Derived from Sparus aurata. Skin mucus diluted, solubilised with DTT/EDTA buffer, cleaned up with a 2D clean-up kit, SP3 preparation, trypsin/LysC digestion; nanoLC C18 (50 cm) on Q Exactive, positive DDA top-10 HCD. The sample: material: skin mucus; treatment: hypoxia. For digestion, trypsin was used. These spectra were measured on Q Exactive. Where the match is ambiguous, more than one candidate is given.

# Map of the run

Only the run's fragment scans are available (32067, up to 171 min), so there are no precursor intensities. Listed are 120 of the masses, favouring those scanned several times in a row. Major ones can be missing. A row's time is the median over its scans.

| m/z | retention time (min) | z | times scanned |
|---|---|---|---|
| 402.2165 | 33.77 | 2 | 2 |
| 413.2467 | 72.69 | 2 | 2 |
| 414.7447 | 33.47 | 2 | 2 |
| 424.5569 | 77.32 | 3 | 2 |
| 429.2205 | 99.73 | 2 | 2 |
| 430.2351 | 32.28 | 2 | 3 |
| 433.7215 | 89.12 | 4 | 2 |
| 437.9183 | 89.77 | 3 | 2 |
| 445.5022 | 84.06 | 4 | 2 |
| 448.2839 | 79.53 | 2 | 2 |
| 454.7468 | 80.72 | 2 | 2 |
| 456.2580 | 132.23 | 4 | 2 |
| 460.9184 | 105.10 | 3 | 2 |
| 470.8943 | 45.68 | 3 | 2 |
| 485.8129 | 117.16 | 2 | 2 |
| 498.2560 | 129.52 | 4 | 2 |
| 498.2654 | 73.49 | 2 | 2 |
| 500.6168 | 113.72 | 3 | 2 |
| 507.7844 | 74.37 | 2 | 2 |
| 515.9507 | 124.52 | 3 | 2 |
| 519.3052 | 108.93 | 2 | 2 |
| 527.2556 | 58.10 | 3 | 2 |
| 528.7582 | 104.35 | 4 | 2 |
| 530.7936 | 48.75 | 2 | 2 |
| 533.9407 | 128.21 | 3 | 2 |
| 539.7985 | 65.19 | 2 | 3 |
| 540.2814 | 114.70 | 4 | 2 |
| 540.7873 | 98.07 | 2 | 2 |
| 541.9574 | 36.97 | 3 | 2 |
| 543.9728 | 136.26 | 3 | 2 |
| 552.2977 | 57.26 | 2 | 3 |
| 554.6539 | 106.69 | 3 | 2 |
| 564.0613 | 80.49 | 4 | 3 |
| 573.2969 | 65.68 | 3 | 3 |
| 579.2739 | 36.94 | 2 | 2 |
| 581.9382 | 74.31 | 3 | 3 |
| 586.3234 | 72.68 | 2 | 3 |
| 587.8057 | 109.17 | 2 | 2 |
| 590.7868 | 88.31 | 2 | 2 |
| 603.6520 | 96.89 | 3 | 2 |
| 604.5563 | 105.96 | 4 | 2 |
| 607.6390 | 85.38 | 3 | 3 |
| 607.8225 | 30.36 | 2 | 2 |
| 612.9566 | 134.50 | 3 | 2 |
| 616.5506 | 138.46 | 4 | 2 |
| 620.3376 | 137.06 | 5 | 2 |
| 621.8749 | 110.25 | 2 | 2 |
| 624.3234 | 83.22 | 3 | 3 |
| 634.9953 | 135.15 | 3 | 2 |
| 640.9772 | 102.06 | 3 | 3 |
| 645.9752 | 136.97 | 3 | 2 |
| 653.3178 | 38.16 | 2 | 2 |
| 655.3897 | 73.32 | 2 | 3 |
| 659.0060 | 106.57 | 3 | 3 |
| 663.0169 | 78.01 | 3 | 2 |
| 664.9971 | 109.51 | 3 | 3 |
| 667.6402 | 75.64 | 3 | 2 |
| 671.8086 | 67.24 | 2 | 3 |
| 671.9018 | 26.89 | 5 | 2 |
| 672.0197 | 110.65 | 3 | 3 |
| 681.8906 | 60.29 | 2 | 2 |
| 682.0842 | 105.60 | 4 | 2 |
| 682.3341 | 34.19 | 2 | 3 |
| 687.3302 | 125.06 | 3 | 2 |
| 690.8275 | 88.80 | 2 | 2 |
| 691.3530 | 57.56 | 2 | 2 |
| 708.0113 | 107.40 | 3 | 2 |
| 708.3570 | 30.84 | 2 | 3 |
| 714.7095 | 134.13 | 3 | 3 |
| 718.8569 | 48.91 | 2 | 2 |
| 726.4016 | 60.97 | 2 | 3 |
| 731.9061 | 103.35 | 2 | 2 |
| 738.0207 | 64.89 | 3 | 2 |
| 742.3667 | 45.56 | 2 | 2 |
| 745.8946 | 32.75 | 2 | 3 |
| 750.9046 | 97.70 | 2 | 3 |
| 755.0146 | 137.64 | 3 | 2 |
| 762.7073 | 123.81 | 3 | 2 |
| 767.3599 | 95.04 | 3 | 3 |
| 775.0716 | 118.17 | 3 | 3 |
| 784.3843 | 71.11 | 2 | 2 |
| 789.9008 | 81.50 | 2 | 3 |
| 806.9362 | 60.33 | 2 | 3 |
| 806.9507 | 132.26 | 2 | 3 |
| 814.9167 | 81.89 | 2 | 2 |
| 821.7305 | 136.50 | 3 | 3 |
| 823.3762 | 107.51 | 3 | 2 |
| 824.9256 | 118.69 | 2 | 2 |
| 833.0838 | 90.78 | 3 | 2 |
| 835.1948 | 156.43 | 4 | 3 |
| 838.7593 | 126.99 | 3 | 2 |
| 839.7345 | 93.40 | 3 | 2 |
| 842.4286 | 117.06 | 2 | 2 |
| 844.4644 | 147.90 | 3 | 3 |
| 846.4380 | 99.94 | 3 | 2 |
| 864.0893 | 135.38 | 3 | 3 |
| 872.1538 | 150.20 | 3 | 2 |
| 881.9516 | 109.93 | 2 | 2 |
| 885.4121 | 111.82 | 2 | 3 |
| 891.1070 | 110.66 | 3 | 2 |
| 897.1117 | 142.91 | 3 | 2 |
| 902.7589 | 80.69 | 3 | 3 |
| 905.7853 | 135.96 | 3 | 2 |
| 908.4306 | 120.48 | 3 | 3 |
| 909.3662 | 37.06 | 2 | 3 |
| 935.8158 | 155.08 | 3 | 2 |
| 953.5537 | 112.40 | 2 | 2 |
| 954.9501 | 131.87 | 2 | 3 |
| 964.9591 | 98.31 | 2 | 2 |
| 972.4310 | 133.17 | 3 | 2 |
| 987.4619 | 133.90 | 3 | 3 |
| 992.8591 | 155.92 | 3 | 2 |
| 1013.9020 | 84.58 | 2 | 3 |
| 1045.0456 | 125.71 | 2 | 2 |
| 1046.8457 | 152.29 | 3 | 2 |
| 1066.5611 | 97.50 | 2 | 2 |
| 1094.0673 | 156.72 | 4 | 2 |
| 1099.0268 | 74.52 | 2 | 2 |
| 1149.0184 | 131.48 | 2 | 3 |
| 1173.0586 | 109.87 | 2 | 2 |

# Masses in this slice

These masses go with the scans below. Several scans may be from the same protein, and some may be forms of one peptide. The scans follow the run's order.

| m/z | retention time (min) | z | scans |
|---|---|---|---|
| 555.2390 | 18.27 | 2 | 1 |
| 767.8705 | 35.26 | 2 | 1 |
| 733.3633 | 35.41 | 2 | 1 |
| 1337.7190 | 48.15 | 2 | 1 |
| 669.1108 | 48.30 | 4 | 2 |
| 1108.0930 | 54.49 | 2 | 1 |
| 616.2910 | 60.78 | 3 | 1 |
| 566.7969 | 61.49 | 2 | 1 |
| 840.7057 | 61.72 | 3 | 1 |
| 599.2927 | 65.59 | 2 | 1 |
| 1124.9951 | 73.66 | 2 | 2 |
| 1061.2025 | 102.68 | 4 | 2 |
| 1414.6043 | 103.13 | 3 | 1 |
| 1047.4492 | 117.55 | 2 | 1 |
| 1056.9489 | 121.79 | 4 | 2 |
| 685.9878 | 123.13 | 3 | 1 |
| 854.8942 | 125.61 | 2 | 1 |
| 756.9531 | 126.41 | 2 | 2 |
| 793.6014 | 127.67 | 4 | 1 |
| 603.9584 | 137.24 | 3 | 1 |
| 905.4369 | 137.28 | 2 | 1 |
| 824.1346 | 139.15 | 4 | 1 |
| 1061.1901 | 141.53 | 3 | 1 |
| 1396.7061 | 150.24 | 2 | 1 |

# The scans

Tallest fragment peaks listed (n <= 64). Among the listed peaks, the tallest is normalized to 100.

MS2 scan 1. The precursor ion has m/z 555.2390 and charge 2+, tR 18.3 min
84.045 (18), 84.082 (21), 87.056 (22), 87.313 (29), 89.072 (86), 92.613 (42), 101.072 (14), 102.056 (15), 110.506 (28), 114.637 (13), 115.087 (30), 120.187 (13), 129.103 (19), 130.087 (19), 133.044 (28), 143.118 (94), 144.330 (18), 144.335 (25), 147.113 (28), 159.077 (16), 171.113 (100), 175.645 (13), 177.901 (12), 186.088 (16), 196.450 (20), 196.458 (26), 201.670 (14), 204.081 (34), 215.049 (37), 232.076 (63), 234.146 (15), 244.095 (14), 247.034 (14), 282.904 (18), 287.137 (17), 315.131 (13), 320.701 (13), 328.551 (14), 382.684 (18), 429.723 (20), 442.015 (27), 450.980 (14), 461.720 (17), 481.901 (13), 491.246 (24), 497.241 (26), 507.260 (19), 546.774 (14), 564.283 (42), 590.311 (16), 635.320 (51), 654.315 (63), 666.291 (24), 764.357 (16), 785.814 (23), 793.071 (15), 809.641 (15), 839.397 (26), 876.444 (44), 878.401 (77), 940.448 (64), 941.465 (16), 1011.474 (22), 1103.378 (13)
Ions assigned:
mz,ion
84.045,Imm-E-18
84.082,Imm-K-17
87.056,Imm-N
102.056,Imm-E
129.103,y1-18
130.087,y1-17
133.044,Imm-C(cam)
147.113,y1
204.081,a2
232.076,b2
315.131,internal NEA
382.684,y7^2+
507.260,y4
564.283,y5
635.320,y6
764.357,y7
878.401,y8
Putative IDs:
1. AC[+57.0215]NEAGTC[+57.0215]VK [0.99]

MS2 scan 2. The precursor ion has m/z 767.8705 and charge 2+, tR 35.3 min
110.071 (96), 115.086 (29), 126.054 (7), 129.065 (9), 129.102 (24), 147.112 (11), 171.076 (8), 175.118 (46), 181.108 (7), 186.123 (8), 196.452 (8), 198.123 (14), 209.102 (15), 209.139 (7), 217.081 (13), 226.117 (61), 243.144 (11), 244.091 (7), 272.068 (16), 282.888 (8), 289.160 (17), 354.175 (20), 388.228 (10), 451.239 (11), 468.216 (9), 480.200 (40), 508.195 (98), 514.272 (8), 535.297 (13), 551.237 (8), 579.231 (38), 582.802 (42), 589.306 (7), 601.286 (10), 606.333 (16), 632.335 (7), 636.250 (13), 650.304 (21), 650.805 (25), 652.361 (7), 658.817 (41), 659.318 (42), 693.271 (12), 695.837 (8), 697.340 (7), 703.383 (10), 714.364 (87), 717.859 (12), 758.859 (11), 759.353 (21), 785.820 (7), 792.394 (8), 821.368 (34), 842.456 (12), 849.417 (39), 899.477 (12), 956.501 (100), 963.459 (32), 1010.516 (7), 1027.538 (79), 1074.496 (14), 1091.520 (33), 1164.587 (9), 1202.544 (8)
Ions assigned:
mz,ion
110.071,Imm-H
129.065,internal AG
175.118,y1
181.108,internal HA-28
186.123,internal GK
198.123,internal PQ-28
209.102,internal HA
226.117,internal PQ
243.144,internal GGK
272.068,b2
354.175,internal PQQ
480.200,a4
508.195,b4
514.272,y9^2+
551.237,a5
579.231,b5
582.802,y10^2+
632.335,y11^2+
636.250,b6
693.271,b7
697.340,y5-17
714.364,y5
758.859,parent-18^2+
759.353,parent-17^2+
821.368,b8
842.456,y6
899.477,y7
956.501,y8
1010.516,y9-17
1027.538,y9
1164.587,y10
Putative IDs:
1. [-17.0265]-QC[+57.0215]VHAGGKPQQWR [0.99]

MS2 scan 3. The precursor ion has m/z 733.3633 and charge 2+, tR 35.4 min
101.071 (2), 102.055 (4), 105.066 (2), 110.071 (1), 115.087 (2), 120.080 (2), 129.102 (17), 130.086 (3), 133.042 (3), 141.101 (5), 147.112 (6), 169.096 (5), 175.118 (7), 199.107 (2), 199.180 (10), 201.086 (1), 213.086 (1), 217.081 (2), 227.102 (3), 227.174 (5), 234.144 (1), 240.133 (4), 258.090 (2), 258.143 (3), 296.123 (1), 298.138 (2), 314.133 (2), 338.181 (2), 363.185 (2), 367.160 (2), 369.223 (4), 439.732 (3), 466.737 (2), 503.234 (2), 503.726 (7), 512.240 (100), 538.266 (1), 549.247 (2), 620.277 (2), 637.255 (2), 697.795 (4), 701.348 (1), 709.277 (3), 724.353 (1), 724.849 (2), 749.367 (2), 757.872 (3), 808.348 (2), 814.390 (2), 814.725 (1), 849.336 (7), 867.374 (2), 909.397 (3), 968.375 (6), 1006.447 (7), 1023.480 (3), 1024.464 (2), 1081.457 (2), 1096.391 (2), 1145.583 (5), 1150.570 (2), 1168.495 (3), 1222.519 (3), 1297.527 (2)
Ions assigned:
mz,ion
133.042,Imm-C(cam)
175.118,y1
199.180,a2
213.086,internal DP
217.081,internal TD
227.174,b2
258.090,internal PC[+57.0215]
296.123,internal TDP-18
314.133,internal TDP
338.181,y2
503.234,y8-18^2+
503.726,y8-17^2+
512.240,y8^2+
620.277,y10^2+
724.353,parent-18^2+
724.849,parent-17^2+
749.367,y6-17
909.397,y7-17
1006.447,y8-17
1023.480,y8
1222.519,y10-17
Putative IDs:
1. LITDPC[+57.0215]ASNRYR [0.90]

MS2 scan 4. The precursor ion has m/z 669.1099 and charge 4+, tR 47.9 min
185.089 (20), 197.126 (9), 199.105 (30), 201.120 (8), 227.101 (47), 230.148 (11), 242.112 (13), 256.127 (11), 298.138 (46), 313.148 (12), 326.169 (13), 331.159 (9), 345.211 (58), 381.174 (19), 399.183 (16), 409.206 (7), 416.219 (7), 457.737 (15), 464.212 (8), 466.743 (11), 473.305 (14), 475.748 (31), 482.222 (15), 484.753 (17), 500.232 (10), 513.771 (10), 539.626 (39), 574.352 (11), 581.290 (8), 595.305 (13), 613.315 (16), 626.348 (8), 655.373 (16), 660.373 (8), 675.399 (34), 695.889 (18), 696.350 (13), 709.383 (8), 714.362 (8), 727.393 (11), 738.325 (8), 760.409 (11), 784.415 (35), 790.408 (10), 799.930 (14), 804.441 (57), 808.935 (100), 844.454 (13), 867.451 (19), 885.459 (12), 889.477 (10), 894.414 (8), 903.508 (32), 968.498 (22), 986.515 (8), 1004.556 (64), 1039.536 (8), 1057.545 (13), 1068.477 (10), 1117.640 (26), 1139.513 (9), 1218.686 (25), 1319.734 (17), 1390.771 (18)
Ions assigned:
mz,ion
197.126,internal PV
199.105,internal PT
201.120,internal TV
227.101,internal PE
230.148,y2-18
242.112,b3-18
298.138,internal APE
313.148,b4-18
326.169,internal PVE
331.159,b4
345.211,y3
399.183,internal TAPE
473.305,y4
484.753,b10-18^2+
500.232,internal PEATT
539.626,y15^3+
574.352,y5
613.315,internal PEATTL
655.373,b7
660.373,y12^2+
675.399,y6
695.889,y13^2+
760.409,y14^2+
784.415,b8
799.930,y15-18^2+
804.441,y7
808.935,y15^2+
844.454,y16^2+
867.451,b9-18
885.459,b9
903.508,y8
968.498,b10-18
986.515,b10
1004.556,y9
1039.536,b11-18
1057.545,b11
1117.640,y10
1218.686,y11
1319.734,y12
1390.771,y13
Putative IDs:
1. GTTAKPVETTAPEATTLTVETTKPTK [0.99]

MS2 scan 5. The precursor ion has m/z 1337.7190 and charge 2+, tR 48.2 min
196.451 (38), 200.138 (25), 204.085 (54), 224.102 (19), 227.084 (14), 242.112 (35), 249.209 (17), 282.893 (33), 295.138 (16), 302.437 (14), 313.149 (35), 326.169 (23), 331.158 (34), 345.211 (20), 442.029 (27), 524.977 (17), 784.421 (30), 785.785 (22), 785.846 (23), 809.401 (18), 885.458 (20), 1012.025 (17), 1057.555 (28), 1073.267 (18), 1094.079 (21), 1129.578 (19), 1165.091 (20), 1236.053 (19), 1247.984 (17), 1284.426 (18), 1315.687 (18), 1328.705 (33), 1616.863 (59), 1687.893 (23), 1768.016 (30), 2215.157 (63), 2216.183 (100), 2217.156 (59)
Ions assigned:
mz,ion
242.112,b3-18
313.149,b4-18
326.169,internal PVE
331.158,b4
345.211,y3
784.421,b8
885.458,b9
1057.555,b11
1165.091,b23^2+
1328.705,parent-17^2+
1616.863,y15
1687.893,y16
2215.157,y21
Putative IDs:
1. GTTAKPVETTAPEATTLTVETTKPTK isolated at M+1 [0.90]

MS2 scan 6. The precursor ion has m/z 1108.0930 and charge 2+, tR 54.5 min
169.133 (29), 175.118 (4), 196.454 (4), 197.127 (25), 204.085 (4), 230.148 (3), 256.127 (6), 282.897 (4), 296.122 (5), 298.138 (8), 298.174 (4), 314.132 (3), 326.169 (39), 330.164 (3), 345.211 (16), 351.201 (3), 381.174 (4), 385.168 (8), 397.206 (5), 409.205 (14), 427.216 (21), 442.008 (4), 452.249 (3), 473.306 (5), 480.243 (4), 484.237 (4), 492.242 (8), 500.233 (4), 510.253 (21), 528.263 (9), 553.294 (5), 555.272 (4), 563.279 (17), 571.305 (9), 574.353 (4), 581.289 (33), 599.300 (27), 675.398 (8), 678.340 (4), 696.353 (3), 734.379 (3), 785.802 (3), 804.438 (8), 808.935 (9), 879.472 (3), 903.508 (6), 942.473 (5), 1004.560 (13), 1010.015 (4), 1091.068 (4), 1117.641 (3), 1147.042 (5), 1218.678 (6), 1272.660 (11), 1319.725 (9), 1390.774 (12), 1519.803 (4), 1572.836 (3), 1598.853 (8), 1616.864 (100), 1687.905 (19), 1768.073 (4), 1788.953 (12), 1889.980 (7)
Relative to scan 4, this peptide measures about 458.24 Da lighter. Shared peaks include that scan's y7, y8, y9, y10, y11, y12, y13 and y15^2+. Moved by the same mass: that scan's b7 to 197.127 (b2 here), b8 to 326.169 (b3 here), b9 to 427.216 (b4 here), b10 to 528.263 (b5 here), b11 to 599.300 (b6 here).
Ions assigned:
mz,ion
169.133,a2
197.127,b2
230.148,y2-18
298.138,internal APE
298.174,a3
326.169,b3
330.164,internal VET
345.211,y3
409.205,b4-18
427.216,b4
473.306,y4
500.233,internal PEATT
510.253,b5-18
528.263,b5
571.305,a6
574.353,y5
581.289,b6-18
599.300,b6
675.398,y6
678.340,b7-18
696.353,b7
804.438,y7
808.935,y15^2+
903.508,y8
1004.560,y9
1010.015,y19^2+
1117.641,y10
1218.678,y11
1319.725,y12
1390.774,y13
1519.803,y14
1598.853,y15-18
1616.864,y15
1687.905,y16
1788.953,y17
1889.980,y18
Putative IDs:
1. PVETTAPEATTLTVETTKPTK [0.99]

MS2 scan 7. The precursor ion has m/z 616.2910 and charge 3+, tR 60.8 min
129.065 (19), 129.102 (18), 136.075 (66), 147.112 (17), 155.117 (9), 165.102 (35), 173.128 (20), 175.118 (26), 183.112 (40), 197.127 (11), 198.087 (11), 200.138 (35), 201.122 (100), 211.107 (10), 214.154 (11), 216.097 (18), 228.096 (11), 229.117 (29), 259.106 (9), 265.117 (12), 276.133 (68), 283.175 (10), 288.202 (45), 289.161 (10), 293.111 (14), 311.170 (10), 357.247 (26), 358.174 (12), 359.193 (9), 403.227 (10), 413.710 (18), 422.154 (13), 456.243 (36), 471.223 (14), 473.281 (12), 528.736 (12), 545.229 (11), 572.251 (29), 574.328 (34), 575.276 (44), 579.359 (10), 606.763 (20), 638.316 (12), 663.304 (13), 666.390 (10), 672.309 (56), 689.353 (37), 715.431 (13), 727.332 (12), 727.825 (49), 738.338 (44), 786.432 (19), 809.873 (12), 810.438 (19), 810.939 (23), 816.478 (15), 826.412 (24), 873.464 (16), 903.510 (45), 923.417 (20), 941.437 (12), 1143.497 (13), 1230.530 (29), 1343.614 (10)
Ions assigned:
mz,ion
175.118,y1
201.122,a2
211.107,b2-18
229.117,b2
276.133,internal FQ
289.161,y2
358.174,b3-18
413.710,y7^2+
471.223,y8^2+
473.281,y4
528.736,y9^2+
572.251,y10^2+
574.328,y5
606.763,y11-18^2+
663.304,y12-18^2+
672.309,y12^2+
689.353,y6
727.332,y13-18^2+
727.825,y13-17^2+
809.873,y14^2+
826.412,y7
941.437,y8
1143.497,y10
1230.530,y11
1343.614,y12
Putative IDs:
1. EVFQISSDDHDTAINR [0.99]

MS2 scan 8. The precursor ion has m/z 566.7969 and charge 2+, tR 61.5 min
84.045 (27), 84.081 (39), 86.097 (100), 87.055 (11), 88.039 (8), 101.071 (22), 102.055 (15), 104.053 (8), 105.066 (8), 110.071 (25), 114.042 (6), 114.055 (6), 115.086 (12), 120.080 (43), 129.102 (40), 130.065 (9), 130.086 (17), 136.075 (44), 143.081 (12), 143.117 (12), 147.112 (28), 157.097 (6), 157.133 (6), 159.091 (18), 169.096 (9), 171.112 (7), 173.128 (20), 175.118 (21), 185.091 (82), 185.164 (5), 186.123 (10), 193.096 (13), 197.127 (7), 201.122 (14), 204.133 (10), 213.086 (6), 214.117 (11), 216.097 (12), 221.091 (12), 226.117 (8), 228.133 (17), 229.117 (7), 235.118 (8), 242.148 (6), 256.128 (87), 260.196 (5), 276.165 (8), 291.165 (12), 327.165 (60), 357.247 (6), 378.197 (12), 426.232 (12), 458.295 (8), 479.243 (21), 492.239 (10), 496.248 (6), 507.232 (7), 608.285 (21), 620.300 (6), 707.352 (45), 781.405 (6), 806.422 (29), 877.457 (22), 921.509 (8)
Ions assigned:
mz,ion
84.045,Imm-E-18
84.081,Imm-K-17
102.055,Imm-E
114.055,b1
115.086,internal AA-28
129.102,y1-18
130.086,y1-17
143.081,internal AA
143.117,internal AV-28
147.112,y1
157.097,a2
171.112,internal AV
185.091,b2
186.123,y2-18
201.122,internal VE-28
204.133,y2
214.117,internal AAA
228.133,a3
229.117,internal VE
242.148,internal AAV
256.128,b3
291.165,y3
327.165,b4
378.197,y4
426.232,b5
479.243,y5
608.285,y6
707.352,y7
806.422,y8
877.457,y9
Putative IDs:
1. [+42.0106]-AAAAVVETSSGK [0.99]

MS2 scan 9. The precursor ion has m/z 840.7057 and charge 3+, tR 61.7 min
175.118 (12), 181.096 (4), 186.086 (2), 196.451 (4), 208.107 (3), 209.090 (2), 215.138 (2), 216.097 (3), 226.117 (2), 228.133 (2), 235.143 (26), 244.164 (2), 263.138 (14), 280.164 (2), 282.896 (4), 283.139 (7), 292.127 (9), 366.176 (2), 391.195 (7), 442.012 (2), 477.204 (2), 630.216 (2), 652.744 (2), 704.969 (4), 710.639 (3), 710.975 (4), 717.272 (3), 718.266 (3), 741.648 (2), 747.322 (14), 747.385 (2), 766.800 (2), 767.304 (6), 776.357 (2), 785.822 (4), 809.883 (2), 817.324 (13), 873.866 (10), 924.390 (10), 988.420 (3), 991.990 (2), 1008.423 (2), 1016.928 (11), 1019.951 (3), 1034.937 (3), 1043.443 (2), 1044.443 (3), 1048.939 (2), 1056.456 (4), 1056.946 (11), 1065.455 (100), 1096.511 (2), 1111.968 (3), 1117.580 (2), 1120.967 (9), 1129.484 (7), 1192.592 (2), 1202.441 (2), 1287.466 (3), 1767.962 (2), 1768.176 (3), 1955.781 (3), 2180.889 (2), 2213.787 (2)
Ions assigned:
mz,ion
175.118,y1
186.086,internal GQ
215.138,internal TL
216.097,internal NT
226.117,internal QP
235.143,a2
263.138,b2
283.139,internal QPG
292.127,internal YQ
391.195,b3
652.744,y9^2+
710.639,y17^3+
710.975,y17^3+ isotope
717.272,y10^2+
766.800,y11^2+
817.324,y12^2+
873.866,y13^2+
924.390,y14^2+
988.420,y15^2+
1008.423,y16-17^2+
1016.928,y16^2+
1056.456,y17-18^2+
1056.946,y17-17^2+
1065.455,y17^2+
1120.967,y18-17^2+
1129.484,y18^2+
1287.466,y9-17
Putative IDs:
1. VYQPGQTLTVEC[+57.0215]NTC[+57.0215]YC[+57.0215]RDR [0.99]

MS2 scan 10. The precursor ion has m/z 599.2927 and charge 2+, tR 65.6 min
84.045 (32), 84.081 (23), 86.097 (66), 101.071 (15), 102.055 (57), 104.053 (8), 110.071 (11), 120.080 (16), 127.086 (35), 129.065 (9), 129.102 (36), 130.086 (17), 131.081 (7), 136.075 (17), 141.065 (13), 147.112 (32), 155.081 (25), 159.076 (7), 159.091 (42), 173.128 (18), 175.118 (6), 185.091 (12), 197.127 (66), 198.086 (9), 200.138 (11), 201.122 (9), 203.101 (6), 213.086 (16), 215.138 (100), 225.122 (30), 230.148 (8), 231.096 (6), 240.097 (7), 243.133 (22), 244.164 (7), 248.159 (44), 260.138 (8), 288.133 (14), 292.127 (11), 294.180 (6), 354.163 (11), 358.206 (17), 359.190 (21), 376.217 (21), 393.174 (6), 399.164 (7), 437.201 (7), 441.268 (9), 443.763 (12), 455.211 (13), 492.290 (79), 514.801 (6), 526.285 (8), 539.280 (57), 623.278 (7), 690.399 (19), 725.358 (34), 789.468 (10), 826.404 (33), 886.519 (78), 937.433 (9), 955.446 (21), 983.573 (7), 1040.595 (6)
Ions assigned:
mz,ion
84.045,Imm-E-18
84.081,Imm-K-17
86.097,Imm-L/I
101.071,Imm-Q
102.055,a1
129.102,y1-18
130.086,y1-17
136.075,Imm-Y
147.112,y1
159.091,Imm-W
203.101,internal ET-28
213.086,internal ET-18
215.138,a2
225.122,b2-18
230.148,y2-18
231.096,internal ET
243.133,b2
248.159,y2
260.138,internal TW-28
288.133,internal TW
292.127,internal YQ
354.163,b3-18
358.206,y3-18
359.190,y3-17
376.217,y3
393.174,internal YQT
455.211,b4-18
539.280,y4
725.358,y5
826.404,y6
937.433,y7-18
955.446,y7
Putative IDs:
1. ELETWYQTK [0.99]

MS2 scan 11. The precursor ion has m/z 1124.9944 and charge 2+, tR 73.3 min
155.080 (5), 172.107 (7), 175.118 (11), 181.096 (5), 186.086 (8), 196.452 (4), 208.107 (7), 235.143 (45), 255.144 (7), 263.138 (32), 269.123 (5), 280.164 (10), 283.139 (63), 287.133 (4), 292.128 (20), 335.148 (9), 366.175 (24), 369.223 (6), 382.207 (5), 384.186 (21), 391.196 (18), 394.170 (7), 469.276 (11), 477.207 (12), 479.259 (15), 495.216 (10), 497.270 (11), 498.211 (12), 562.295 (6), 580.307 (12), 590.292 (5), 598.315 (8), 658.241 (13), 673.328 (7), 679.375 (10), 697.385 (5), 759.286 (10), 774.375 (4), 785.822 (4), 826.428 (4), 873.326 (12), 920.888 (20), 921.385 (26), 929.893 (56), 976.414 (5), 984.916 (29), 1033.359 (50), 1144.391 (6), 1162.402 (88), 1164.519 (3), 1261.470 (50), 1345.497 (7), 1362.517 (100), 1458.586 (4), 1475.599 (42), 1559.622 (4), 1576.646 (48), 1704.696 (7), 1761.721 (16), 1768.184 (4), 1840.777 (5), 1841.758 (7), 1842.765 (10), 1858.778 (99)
Compared with scan 9, the neutral mass is about 271.12 Da lighter. Shared peaks include scan 9's b2, b3 and y1. Shifted by that mass, divided by the ion's charge: scan 9's y17^2+ to 929.893 (y15^2+ here).
Ions assigned:
mz,ion
155.080,internal PG
175.118,y1
186.086,internal GQ
235.143,a2
263.138,b2
269.123,internal GQT-18
283.139,internal QPG
287.133,internal GQT
292.128,internal YQ
335.148,y2
384.186,internal PGQT
391.196,b3
497.270,internal PGQTL
498.211,y3
598.315,internal PGQTLT
658.241,y4
673.328,b6
759.286,y5
774.375,b7
873.326,y6
920.888,y15-18^2+
921.385,y15-17^2+
929.893,y15^2+
984.916,y16-18^2+
1033.359,y7
1144.391,y8-18
1162.402,y8
1261.470,y9
1345.497,y10-17
1362.517,y10
1458.586,y11-17
1475.599,y11
1559.622,y12-17
1576.646,y12
1704.696,y13
1761.721,y14
1840.777,y15-18
1841.758,y15-17
1842.765,y15-17 isotope
1858.778,y15
Putative IDs:
1. VYQPGQTLTVEC[+57.0215]NTC[+57.0215]YC[+57.0215]R [0.99]

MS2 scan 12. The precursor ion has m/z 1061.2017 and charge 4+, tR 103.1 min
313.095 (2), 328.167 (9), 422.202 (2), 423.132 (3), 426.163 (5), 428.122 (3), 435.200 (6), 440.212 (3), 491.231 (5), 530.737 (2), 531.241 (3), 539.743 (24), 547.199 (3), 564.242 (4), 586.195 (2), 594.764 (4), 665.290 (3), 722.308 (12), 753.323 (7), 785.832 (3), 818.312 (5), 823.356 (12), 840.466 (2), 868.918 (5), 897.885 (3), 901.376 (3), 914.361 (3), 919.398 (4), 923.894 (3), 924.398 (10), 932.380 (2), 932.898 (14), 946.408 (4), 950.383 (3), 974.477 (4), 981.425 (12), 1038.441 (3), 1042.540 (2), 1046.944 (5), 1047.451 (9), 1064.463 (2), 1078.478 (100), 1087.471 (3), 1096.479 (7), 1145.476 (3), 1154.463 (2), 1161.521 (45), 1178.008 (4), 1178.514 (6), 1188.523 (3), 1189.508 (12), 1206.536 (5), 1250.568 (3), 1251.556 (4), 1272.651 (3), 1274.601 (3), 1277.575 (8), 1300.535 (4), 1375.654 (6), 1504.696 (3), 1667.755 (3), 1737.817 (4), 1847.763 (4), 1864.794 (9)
Ions assigned:
mz,ion
328.167,internal PMV
423.132,internal FDC[+57.0215]
426.163,internal YFD
435.200,y3
440.212,b5-17
491.231,internal PMVY
530.737,y10-18^2+
531.241,y10-18^2+ isotope
539.743,y10^2+
547.199,internal PSC[+57.0215]MA
564.242,y4
586.195,internal YFDC[+57.0215]
594.764,y11-18^2+
665.290,y5
722.308,y6
753.323,internal PMVYFD
823.356,y7
901.376,b10-18
919.398,b10
923.894,b19-18^2+
924.398,y8
932.898,b19^2+
981.425,y9
1038.441,b21-17^2+
1046.944,b21^2+
1047.451,b21^2+ isotope
1078.478,y10
1087.471,b22-18^2+
1096.479,b22^2+
1178.008,b23^2+
1178.514,b23^2+ isotope
1188.523,y11-18
1189.508,y21^2+
1206.536,y11
1277.575,y12
1300.535,b25-17^2+
1847.763,b19-17
1864.794,b19
Putative IDs:
1. QGALSC[+57.0215]SGGTKPSSPSC[+57.0215]MAPMVYFDC[+57.0215]STAQPGTTGTEC[+57.0215]QK [0.90]

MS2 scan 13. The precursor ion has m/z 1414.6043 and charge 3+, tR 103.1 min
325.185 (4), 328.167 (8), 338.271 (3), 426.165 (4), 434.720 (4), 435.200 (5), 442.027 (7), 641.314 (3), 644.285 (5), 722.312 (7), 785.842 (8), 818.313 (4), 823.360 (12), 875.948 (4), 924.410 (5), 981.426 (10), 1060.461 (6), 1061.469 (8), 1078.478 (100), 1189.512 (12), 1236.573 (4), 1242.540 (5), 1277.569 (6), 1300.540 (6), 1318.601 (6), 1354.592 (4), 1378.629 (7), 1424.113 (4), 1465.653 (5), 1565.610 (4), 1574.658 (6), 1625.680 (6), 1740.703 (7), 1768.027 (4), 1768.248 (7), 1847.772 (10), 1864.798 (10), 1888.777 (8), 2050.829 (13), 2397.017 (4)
Same neutral mass as scan 12, in a different charge state and at about the same time. Shared peaks include that scan's y3, y6, y7, y8, y9, y10, y12 and y21^2+.
Ions assigned:
mz,ion
328.167,internal PMV
426.165,internal YFD
435.200,y3
722.312,y6
823.360,y7
924.410,y8
981.426,y9
1060.461,y10-18
1061.469,y10-18 isotope
1078.478,y10
1189.512,y21^2+
1242.540,b24-18^2+
1277.569,y12
1300.540,b25-17^2+
1318.601,b14
1378.629,y13
1465.653,y14
1625.680,y15
1740.703,y16
1847.772,b19-17
1864.798,b19
2050.829,y18
Putative IDs:
1. QGALSC[+57.0215]SGGTKPSSPSC[+57.0215]MAPMVYFDC[+57.0215]STAQPGTTGTEC[+57.0215]QK [0.90]

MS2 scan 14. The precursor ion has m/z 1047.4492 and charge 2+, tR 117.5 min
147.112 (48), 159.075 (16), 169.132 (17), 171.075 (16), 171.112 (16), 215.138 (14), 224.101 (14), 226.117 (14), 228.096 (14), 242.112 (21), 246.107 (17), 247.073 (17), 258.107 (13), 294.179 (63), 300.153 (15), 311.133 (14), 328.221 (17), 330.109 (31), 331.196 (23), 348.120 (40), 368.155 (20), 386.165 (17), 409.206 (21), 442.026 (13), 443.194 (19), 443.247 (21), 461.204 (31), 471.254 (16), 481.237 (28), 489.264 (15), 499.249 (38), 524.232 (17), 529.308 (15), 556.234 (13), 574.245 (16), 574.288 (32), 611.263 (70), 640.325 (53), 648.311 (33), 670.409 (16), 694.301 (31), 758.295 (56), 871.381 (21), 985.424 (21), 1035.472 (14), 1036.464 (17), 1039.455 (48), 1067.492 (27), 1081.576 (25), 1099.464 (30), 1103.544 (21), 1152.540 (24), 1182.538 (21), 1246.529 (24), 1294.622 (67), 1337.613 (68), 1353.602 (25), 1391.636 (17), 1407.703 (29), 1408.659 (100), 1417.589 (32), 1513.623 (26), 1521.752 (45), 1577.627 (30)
Ions assigned:
mz,ion
147.112,y1
159.075,b2
228.096,internal TSG-18
242.112,b3-18
246.107,internal TSG
294.179,y2
386.165,b5-18
409.206,y3
499.249,b6-18
524.232,y4
611.263,y5
694.301,y6-64
758.295,y6
871.381,y7
985.424,y8
1035.472,y9-64
1099.464,y9
1182.538,y10-64
1246.529,y10
1353.602,y12-64
1417.589,y12
1513.623,y13-64
1577.627,y13
Putative IDs:
1. GTTSGLC[+57.0215]GNFNNIM[+15.9949]SDDFK [0.99]
Probable co-eluting peptide: MDTLLIAGQINNYC[+57.0215]QNVK (2+), giving b2 247.073, b3 348.120, b4 461.204, b5 574.288, y5 648.311, y8 1039.455, y9 1152.540, y11 1337.613, y12 1408.659

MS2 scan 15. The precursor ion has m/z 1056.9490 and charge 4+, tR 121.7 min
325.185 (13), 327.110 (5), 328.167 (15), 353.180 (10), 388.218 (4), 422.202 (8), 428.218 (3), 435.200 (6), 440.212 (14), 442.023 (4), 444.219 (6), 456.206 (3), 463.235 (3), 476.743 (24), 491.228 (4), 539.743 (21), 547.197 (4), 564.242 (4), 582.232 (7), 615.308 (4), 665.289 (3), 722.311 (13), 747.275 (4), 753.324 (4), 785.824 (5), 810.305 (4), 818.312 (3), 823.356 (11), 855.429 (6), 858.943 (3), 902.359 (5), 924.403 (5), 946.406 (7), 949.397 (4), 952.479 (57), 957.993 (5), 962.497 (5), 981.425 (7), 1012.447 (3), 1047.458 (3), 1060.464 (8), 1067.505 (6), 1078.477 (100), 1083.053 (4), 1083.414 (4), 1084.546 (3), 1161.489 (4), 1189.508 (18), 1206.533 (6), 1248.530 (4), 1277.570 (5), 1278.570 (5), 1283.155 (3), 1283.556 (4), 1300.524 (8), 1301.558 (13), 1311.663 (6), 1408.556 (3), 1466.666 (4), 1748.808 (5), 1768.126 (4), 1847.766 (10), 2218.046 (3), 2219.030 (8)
Against scan 12, this peptide measures about 17.01 Da lighter. The peaks in common include that scan's y7, y8, y9, y10, y10^2+, y11, y12 and y21^2+. Shifted by that mass: scan 12's b19 to 1847.766.
Ions assigned:
mz,ion
325.185,a4
328.167,internal PMV
353.180,b4
422.202,b5-18
435.200,y3
440.212,b5
456.206,internal PSSPS
491.228,internal PMVY
539.743,y10^2+
547.197,internal PSC[+57.0215]MA
564.242,y4
582.232,b6-18
665.289,y5
722.311,y6
753.324,internal PMVYFD
823.356,y7
902.359,b10
924.403,y8
981.425,y9
1012.447,b11-18
1060.464,y10-18
1078.477,y10
1189.508,y21^2+
1206.533,y11
1277.570,y12
1278.570,y12 isotope
1283.556,b14-18
1847.766,b19
Putative IDs:
1. [-17.0265]-QGALSC[+57.0215]SGGTKPSSPSC[+57.0215]MAPMVYFDC[+57.0215]STAQPGTTGTEC[+57.0215]QK [0.90]
Probable co-eluting peptide: GVVSQAMVMC[+57.0215]ASSPDKVEILDPPSGAVPGDR (3+), giving y4 444.219, y9 855.429, y10 952.479, y11 1067.505, b21 2218.046

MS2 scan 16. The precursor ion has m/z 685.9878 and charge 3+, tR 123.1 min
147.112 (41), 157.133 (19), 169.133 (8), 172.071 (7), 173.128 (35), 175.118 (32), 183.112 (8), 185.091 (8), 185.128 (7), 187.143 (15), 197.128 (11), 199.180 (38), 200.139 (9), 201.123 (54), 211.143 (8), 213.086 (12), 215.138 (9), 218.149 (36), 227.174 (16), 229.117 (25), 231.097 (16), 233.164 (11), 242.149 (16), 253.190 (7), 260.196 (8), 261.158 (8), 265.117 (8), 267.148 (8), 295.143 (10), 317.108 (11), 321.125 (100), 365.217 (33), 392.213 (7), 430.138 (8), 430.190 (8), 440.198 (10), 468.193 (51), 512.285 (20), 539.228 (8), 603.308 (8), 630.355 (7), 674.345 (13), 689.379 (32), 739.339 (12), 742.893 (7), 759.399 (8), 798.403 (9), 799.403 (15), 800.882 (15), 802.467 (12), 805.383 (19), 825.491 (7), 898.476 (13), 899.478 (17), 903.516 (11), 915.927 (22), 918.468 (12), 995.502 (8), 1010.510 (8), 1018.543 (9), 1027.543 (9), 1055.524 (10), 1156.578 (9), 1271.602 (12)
Ions assigned:
mz,ion
147.112,y1
187.143,y3^2+
213.086,b2-17
260.196,y2
430.138,b4-17
689.379,y6
802.467,y7
805.383,y14^2+
903.516,y8
1018.543,y9
Putative IDs:
1. QTC[+57.0215]GLC[+57.0215]GNFDTISNDLIK [0.90]
Probable co-eluting peptide: ILTETEVDTHLMALAERD (3+), giving b2 227.174, y5 603.308, y6 674.345, y8 918.468, y9 1055.524, y10 1156.578, y11 1271.602

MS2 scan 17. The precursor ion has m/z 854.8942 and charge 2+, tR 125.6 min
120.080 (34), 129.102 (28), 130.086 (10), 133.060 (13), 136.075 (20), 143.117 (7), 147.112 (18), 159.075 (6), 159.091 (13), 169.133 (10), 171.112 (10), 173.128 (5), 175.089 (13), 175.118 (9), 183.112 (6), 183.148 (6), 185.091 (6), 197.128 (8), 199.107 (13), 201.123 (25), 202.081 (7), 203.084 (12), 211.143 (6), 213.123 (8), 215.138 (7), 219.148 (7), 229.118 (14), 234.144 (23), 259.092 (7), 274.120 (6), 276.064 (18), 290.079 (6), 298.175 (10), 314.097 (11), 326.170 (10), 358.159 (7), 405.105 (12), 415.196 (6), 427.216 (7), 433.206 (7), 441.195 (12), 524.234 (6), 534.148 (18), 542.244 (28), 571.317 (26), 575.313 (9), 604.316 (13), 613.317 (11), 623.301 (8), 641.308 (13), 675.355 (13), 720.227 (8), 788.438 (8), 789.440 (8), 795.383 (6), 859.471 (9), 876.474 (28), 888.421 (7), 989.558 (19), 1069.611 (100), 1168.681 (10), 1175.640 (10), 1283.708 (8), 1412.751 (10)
Ions assigned:
mz,ion
129.102,y1-18
130.086,y1-17
147.112,y1
159.091,Imm-W
234.144,y2
276.064,b2
405.105,b3
534.148,b4
575.313,y5
720.227,b5
789.440,y7
876.474,y8
989.558,y9
1175.640,y10
Putative IDs:
1. DC[+57.0215]EEWISTINNISK [0.99]
Probable co-eluting peptide: TPVEDVPLAIAPFQGR (2+), giving y1 175.118, b2 199.107, b3 298.175, b4 427.216, b5 542.244, y5 604.316, b6 641.308, y6 675.355, y7 788.438, y8 859.471, y10 1069.611, y11 1168.681, y12 1283.708, y13 1412.751

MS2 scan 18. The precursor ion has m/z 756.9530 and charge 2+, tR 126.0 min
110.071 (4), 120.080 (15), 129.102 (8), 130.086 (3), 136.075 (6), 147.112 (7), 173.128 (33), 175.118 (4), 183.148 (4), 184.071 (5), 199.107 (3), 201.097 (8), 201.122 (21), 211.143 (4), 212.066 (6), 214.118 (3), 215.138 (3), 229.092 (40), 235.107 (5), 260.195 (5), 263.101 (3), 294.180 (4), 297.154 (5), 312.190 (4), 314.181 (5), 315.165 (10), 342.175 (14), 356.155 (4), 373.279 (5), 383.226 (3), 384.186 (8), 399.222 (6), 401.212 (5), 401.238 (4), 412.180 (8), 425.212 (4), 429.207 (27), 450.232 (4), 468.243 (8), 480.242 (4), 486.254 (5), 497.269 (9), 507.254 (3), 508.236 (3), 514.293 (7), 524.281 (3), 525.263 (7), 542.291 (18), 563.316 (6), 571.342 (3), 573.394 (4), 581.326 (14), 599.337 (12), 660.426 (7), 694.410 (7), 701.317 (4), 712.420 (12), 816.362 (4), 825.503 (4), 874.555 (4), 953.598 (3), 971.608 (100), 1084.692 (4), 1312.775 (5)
Ions assigned:
mz,ion
129.102,y1-18
130.086,y1-17
147.112,y1
173.128,a2
183.148,internal IP-28
199.107,internal PT
201.097,internal NN-28
201.122,b2
211.143,internal IP
214.118,internal VN
215.138,internal TI
229.092,internal NN
260.195,y2
294.180,internal IPT-18
297.154,b3-18
312.190,internal IPT
315.165,b3
342.175,internal NNI
373.279,y3
399.222,internal PTIS
401.212,a4
401.238,internal ISSI
412.180,b4-17
429.207,b4
486.254,internal PTISS
514.293,a5
524.281,b5-18
525.263,b5-17
542.291,b5
573.394,y5
599.337,internal PTISSI
660.426,y6
874.555,y8
953.598,y9-18
971.608,y9
1084.692,y10
1312.775,y12
Putative IDs:
1. TVNNIPTISSIILK [0.99]

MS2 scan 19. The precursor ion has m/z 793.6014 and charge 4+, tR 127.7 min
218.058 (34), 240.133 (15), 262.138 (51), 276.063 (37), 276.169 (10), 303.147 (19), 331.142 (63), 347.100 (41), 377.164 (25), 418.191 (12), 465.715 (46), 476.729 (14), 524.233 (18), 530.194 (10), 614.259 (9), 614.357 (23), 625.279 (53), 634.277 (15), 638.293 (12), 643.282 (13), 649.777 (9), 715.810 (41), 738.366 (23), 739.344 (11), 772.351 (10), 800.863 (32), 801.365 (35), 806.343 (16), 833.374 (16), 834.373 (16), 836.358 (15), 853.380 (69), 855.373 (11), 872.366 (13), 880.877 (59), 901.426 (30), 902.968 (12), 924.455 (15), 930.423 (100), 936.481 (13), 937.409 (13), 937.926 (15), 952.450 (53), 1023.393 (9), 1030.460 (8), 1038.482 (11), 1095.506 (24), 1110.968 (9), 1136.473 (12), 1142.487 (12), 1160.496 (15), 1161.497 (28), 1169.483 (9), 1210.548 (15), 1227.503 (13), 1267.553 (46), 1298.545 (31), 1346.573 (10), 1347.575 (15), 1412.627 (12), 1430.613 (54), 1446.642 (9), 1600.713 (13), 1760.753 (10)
Ions assigned:
mz,ion
218.058,internal C[+57.0215]G
262.138,y2
276.063,internal C[+57.0215]D
276.169,b2
331.142,internal IC[+57.0215]G
347.100,internal C[+57.0215]DA
377.164,y3
418.191,b7-18^2+
476.729,b8^2+
524.233,y4
614.259,b10^2+
625.279,y5
634.277,y11^2+
638.293,b5
649.777,b11^2+
715.810,y12^2+
738.366,y6
739.344,b6
772.351,y13^2+
800.863,y14^2+
801.365,y14^2+ isotope
836.358,b7-17
853.380,b7
872.366,y15-17^2+
880.877,y15^2+
901.426,y7
924.455,a8
952.450,b8
1030.460,y18^2+
1038.482,y8
1095.506,y9
1227.503,b10
1267.553,y11
1298.545,b11
1430.613,y12
1600.713,y14
1760.753,y15
Putative IDs:
1. KFTC[+57.0215]TTNVC[+57.0215]DAIC[+57.0215]GIYGDGHYITFDDK [0.99]
Probable co-eluting peptide: TWHDLGYDTAWVPPNC[+57.0215]GMVR (3+), giving y7 833.374, y8 930.423, b10 1160.496, b11 1346.573

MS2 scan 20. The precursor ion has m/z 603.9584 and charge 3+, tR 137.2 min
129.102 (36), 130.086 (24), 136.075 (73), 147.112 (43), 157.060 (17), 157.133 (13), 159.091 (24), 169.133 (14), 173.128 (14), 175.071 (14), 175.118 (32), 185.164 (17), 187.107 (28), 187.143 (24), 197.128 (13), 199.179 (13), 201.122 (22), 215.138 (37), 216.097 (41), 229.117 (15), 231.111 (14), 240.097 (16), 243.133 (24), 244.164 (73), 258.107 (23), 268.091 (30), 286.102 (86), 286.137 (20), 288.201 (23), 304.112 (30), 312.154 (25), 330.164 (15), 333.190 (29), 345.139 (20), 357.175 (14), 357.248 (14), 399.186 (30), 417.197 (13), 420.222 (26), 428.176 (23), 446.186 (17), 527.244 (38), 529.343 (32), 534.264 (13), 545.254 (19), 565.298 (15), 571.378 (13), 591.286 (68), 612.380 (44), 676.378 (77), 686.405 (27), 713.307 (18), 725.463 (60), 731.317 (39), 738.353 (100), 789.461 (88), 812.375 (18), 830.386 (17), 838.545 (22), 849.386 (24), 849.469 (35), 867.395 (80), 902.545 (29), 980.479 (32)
Ions assigned:
mz,ion
129.102,y1-18
130.086,y1-17
147.112,y1
159.091,Imm-W
216.097,b2
286.137,internal VAD
312.154,internal ETV-18
330.164,internal ETV
333.190,y2
345.139,b3
420.222,y3
428.176,b4-18
446.186,b4
527.244,b5-18
534.264,y4
545.254,b5
591.286,y5
713.307,b7-18
731.317,b7
738.353,y6
812.375,b8-18
830.386,b8
849.386,y7-18
867.395,y7
980.479,y8
Putative IDs:
1. SQETVADVLEFGNSWK [0.99]

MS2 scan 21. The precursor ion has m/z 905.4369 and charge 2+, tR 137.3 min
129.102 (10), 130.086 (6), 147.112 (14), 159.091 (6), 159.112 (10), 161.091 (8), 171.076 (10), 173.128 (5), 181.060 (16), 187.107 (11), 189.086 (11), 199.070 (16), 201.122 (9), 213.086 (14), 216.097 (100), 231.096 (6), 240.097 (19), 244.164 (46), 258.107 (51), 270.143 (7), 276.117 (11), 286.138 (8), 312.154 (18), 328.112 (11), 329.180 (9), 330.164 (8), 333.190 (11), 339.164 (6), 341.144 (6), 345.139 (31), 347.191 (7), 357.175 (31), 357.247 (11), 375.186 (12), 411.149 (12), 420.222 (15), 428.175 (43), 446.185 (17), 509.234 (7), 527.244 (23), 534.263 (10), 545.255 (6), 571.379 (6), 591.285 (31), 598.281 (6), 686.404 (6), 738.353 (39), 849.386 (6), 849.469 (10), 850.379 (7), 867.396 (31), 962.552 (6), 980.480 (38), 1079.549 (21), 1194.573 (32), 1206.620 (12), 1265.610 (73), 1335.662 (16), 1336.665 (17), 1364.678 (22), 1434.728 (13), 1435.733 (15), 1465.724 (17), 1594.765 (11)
The same neutral mass as scan 20, in a different charge state and at about the same time. Shared peaks include that scan's y1, y2, y3, y4, y5, y6, y7 and y8.
Ions assigned:
mz,ion
129.102,y1-18
130.086,y1-17
147.112,y1
159.091,Imm-W
173.128,internal TV-28
199.070,b2-17
201.122,internal TV
213.086,internal ET-18
216.097,b2
231.096,internal ET
240.097,internal QE-18
258.107,internal QE
286.138,internal VAD
312.154,internal ETV-18
328.112,b3-17
330.164,internal ETV
333.190,y2
345.139,b3
420.222,y3
428.175,b4-18
446.185,b4
527.244,b5-18
534.263,y4
545.255,b5
591.285,y5
598.281,b6-18
738.353,y6
849.386,y7-18
867.396,y7
980.480,y8
1079.549,y9
1194.573,y10
1265.610,y11
1364.678,y12
1465.724,y13
1594.765,y14
Putative IDs:
1. SQETVADVLEFGNSWK [0.99]

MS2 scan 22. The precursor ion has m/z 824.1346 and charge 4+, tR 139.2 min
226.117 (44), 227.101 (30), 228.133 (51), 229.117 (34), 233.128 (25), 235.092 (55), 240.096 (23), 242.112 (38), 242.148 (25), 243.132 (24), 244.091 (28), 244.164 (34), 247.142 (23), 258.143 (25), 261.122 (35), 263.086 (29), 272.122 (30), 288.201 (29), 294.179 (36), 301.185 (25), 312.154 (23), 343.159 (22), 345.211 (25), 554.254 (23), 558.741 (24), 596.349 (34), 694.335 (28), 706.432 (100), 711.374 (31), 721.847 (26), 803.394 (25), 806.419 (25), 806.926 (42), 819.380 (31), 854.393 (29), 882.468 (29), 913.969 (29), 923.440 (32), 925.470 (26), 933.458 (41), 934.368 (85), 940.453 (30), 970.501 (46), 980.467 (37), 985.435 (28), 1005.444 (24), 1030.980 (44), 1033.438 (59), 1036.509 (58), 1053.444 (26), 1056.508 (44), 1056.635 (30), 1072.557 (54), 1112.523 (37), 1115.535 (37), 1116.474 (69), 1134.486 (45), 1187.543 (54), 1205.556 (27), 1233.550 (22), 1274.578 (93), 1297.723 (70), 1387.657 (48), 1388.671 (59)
Ions assigned:
mz,ion
235.092,a2
244.091,internal DGA
263.086,b2
558.741,b10-18^2+
596.349,y5
694.335,y12^2+
711.374,y6
819.380,parent-18^4+
925.470,y8
934.368,b8
1005.444,a9
1033.438,b9
1056.508,y9
1116.474,b10-18
1134.486,b10
1187.543,y10
1205.556,a11
1233.550,b11
1274.578,y11
1387.657,y12
1388.671,y12 isotope
Putative IDs:
1. MMVDRDGEVTVTNDGATILSMMDVDHQIAK isolated at M+1 [0.90]

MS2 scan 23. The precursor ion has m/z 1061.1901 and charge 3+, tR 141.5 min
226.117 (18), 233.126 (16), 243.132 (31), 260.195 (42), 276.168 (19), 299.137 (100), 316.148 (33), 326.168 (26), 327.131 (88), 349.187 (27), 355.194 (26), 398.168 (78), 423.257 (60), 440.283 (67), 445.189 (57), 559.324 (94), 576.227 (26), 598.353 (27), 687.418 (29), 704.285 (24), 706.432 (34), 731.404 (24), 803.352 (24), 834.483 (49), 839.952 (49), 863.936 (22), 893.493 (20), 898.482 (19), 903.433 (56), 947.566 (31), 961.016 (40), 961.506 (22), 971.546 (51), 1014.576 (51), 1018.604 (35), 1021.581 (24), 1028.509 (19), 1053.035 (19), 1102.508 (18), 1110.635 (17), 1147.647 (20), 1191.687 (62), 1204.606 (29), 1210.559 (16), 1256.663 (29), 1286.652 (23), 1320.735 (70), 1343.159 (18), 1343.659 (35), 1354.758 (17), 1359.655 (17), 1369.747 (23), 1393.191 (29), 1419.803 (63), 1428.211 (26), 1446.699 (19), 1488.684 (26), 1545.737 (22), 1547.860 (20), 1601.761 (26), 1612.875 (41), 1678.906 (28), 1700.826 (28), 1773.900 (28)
Ions assigned:
mz,ion
299.137,a2
327.131,b2
349.187,y3
398.168,b3
559.324,y5
687.418,y6
834.483,y7
947.566,y8
1018.604,y9
1147.647,y10
1204.606,y21^2+
1343.159,y23^2+
1343.659,y23^2+ isotope
1428.211,y25^2+
Putative IDs:
1. YYAVNYPLRDGIDDESYEAIFKPIMAK [0.90]

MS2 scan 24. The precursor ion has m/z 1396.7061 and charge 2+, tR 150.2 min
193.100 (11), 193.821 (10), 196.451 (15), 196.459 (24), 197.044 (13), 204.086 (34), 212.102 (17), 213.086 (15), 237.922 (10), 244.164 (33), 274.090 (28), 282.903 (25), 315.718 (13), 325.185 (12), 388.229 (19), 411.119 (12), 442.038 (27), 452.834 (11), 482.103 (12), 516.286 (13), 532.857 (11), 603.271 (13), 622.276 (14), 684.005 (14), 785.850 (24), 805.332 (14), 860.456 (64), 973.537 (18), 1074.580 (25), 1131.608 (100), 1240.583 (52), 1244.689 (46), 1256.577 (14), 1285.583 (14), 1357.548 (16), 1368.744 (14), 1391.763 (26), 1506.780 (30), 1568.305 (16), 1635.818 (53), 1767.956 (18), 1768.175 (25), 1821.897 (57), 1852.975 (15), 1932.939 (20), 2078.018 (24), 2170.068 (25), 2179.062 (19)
Ions assigned:
mz,ion
388.229,y3
516.286,y4
860.456,y8
973.537,y9
1074.580,y10
1131.608,y11
1244.689,y12
1391.763,y13
1506.780,y14
1635.818,y15
1821.897,y16
1932.939,b17
2078.018,y18
2179.062,y19
Putative IDs:
1. LGSENLTQQWEDFLGTIGTSVQNVR [0.90]

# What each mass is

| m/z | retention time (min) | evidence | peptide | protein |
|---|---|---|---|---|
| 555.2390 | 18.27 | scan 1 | AC[+57.0215]NEAGTC[+57.0215]VK | VWFD domain-containing protein (A0A671UB16) |
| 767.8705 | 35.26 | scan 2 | [-17.0265]-QC[+57.0215]VHAGGKPQQWR | VWFD domain-containing protein (A0A671UB16) |
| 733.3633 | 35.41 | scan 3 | LITDPC[+57.0215]ASNRYR | VWFD domain-containing protein (A0A671UB16) |
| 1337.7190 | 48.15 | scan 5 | GTTAKPVETTAPEATTLTVETTKPTK isolated at M+1 | VWFD domain-containing protein (A0A671UB16) |
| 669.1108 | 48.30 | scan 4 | GTTAKPVETTAPEATTLTVETTKPTK | VWFD domain-containing protein (A0A671UB16) |
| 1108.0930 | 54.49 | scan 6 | PVETTAPEATTLTVETTKPTK | VWFD domain-containing protein (A0A671UB16) |
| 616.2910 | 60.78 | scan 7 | EVFQISSDDHDTAINR | APPL1 |
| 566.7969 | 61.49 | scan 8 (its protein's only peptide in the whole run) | [+42.0106]-AAAAVVETSSGK | SNAPIN (rests on one peptide) |
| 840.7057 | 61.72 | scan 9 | VYQPGQTLTVEC[+57.0215]NTC[+57.0215]YC[+57.0215]RDR | VWFD domain-containing protein (A0A671UB16) |
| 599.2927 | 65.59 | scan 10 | ELETWYQTK | Keratin, type I cytoskeletal 13-like (A0A671WE89) (or a close relative) |
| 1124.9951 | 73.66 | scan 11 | VYQPGQTLTVEC[+57.0215]NTC[+57.0215]YC[+57.0215]R | VWFD domain-containing protein (A0A671UB16) |
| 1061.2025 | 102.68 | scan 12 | QGALSC[+57.0215]SGGTKPSSPSC[+57.0215]MAPMVYFDC[+57.0215]STAQPGTTGTEC[+57.0215]QK | VWFD domain-containing protein (A0A671UB16) |
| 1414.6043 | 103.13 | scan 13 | QGALSC[+57.0215]SGGTKPSSPSC[+57.0215]MAPMVYFDC[+57.0215]STAQPGTTGTEC[+57.0215]QK | VWFD domain-containing protein (A0A671UB16) |
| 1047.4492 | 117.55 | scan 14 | GTTSGLC[+57.0215]GNFNNIM[+15.9949]SDDFK | VWFD domain-containing protein (A0A671UB16) |
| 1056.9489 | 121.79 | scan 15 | [-17.0265]-QGALSC[+57.0215]SGGTKPSSPSC[+57.0215]MAPMVYFDC[+57.0215]STAQPGTTGTEC[+57.0215]QK | VWFD domain-containing protein (A0A671UB16) |
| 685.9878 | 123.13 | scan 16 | QTC[+57.0215]GLC[+57.0215]GNFDTISNDLIK | VWFD domain-containing protein (A0A671UB16) |
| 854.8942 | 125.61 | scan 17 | DC[+57.0215]EEWISTINNISK | APPL1 |
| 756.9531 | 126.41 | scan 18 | TVNNIPTISSIILK | VWFD domain-containing protein (A0A671UB16) |
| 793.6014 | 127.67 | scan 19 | KFTC[+57.0215]TTNVC[+57.0215]DAIC[+57.0215]GIYGDGHYITFDDK | VWFD domain-containing protein (A0A671UB16) |
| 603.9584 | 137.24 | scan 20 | SQETVADVLEFGNSWK | VWFD domain-containing protein (A0A671UB16) |
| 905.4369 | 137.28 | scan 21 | SQETVADVLEFGNSWK | VWFD domain-containing protein (A0A671UB16) |
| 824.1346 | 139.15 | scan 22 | MMVDRDGEVTVTNDGATILSMMDVDHQIAK isolated at M+1 | CCT5 |
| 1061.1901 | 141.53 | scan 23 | YYAVNYPLRDGIDDESYEAIFKPIMAK | HDAC1 |
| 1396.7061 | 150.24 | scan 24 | LGSENLTQQWEDFLGTIGTSVQNVR | APPL1 |

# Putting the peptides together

- Scans 1, 2, 3, 4, 5, 6, 9, 11, 12, 13, 14, 15, 16, 18, 19, 20 and 21: 13 peptides of VWFD domain-containing protein (A0A671UB16). These scans cover residues 80-93, 129-146, 216-228, 447-465, 668-707, 753-799, 926-941, 951-962, 1020-1029 and 1255-1280 of its 1468 residues.
- Scans 7, 17 and 24: 3 peptides of DCC-interacting protein 13-alpha (APPL1, A0A671X9V0). These scans cover residues 131-146, 213-237 and 363-376 of its 708 residues.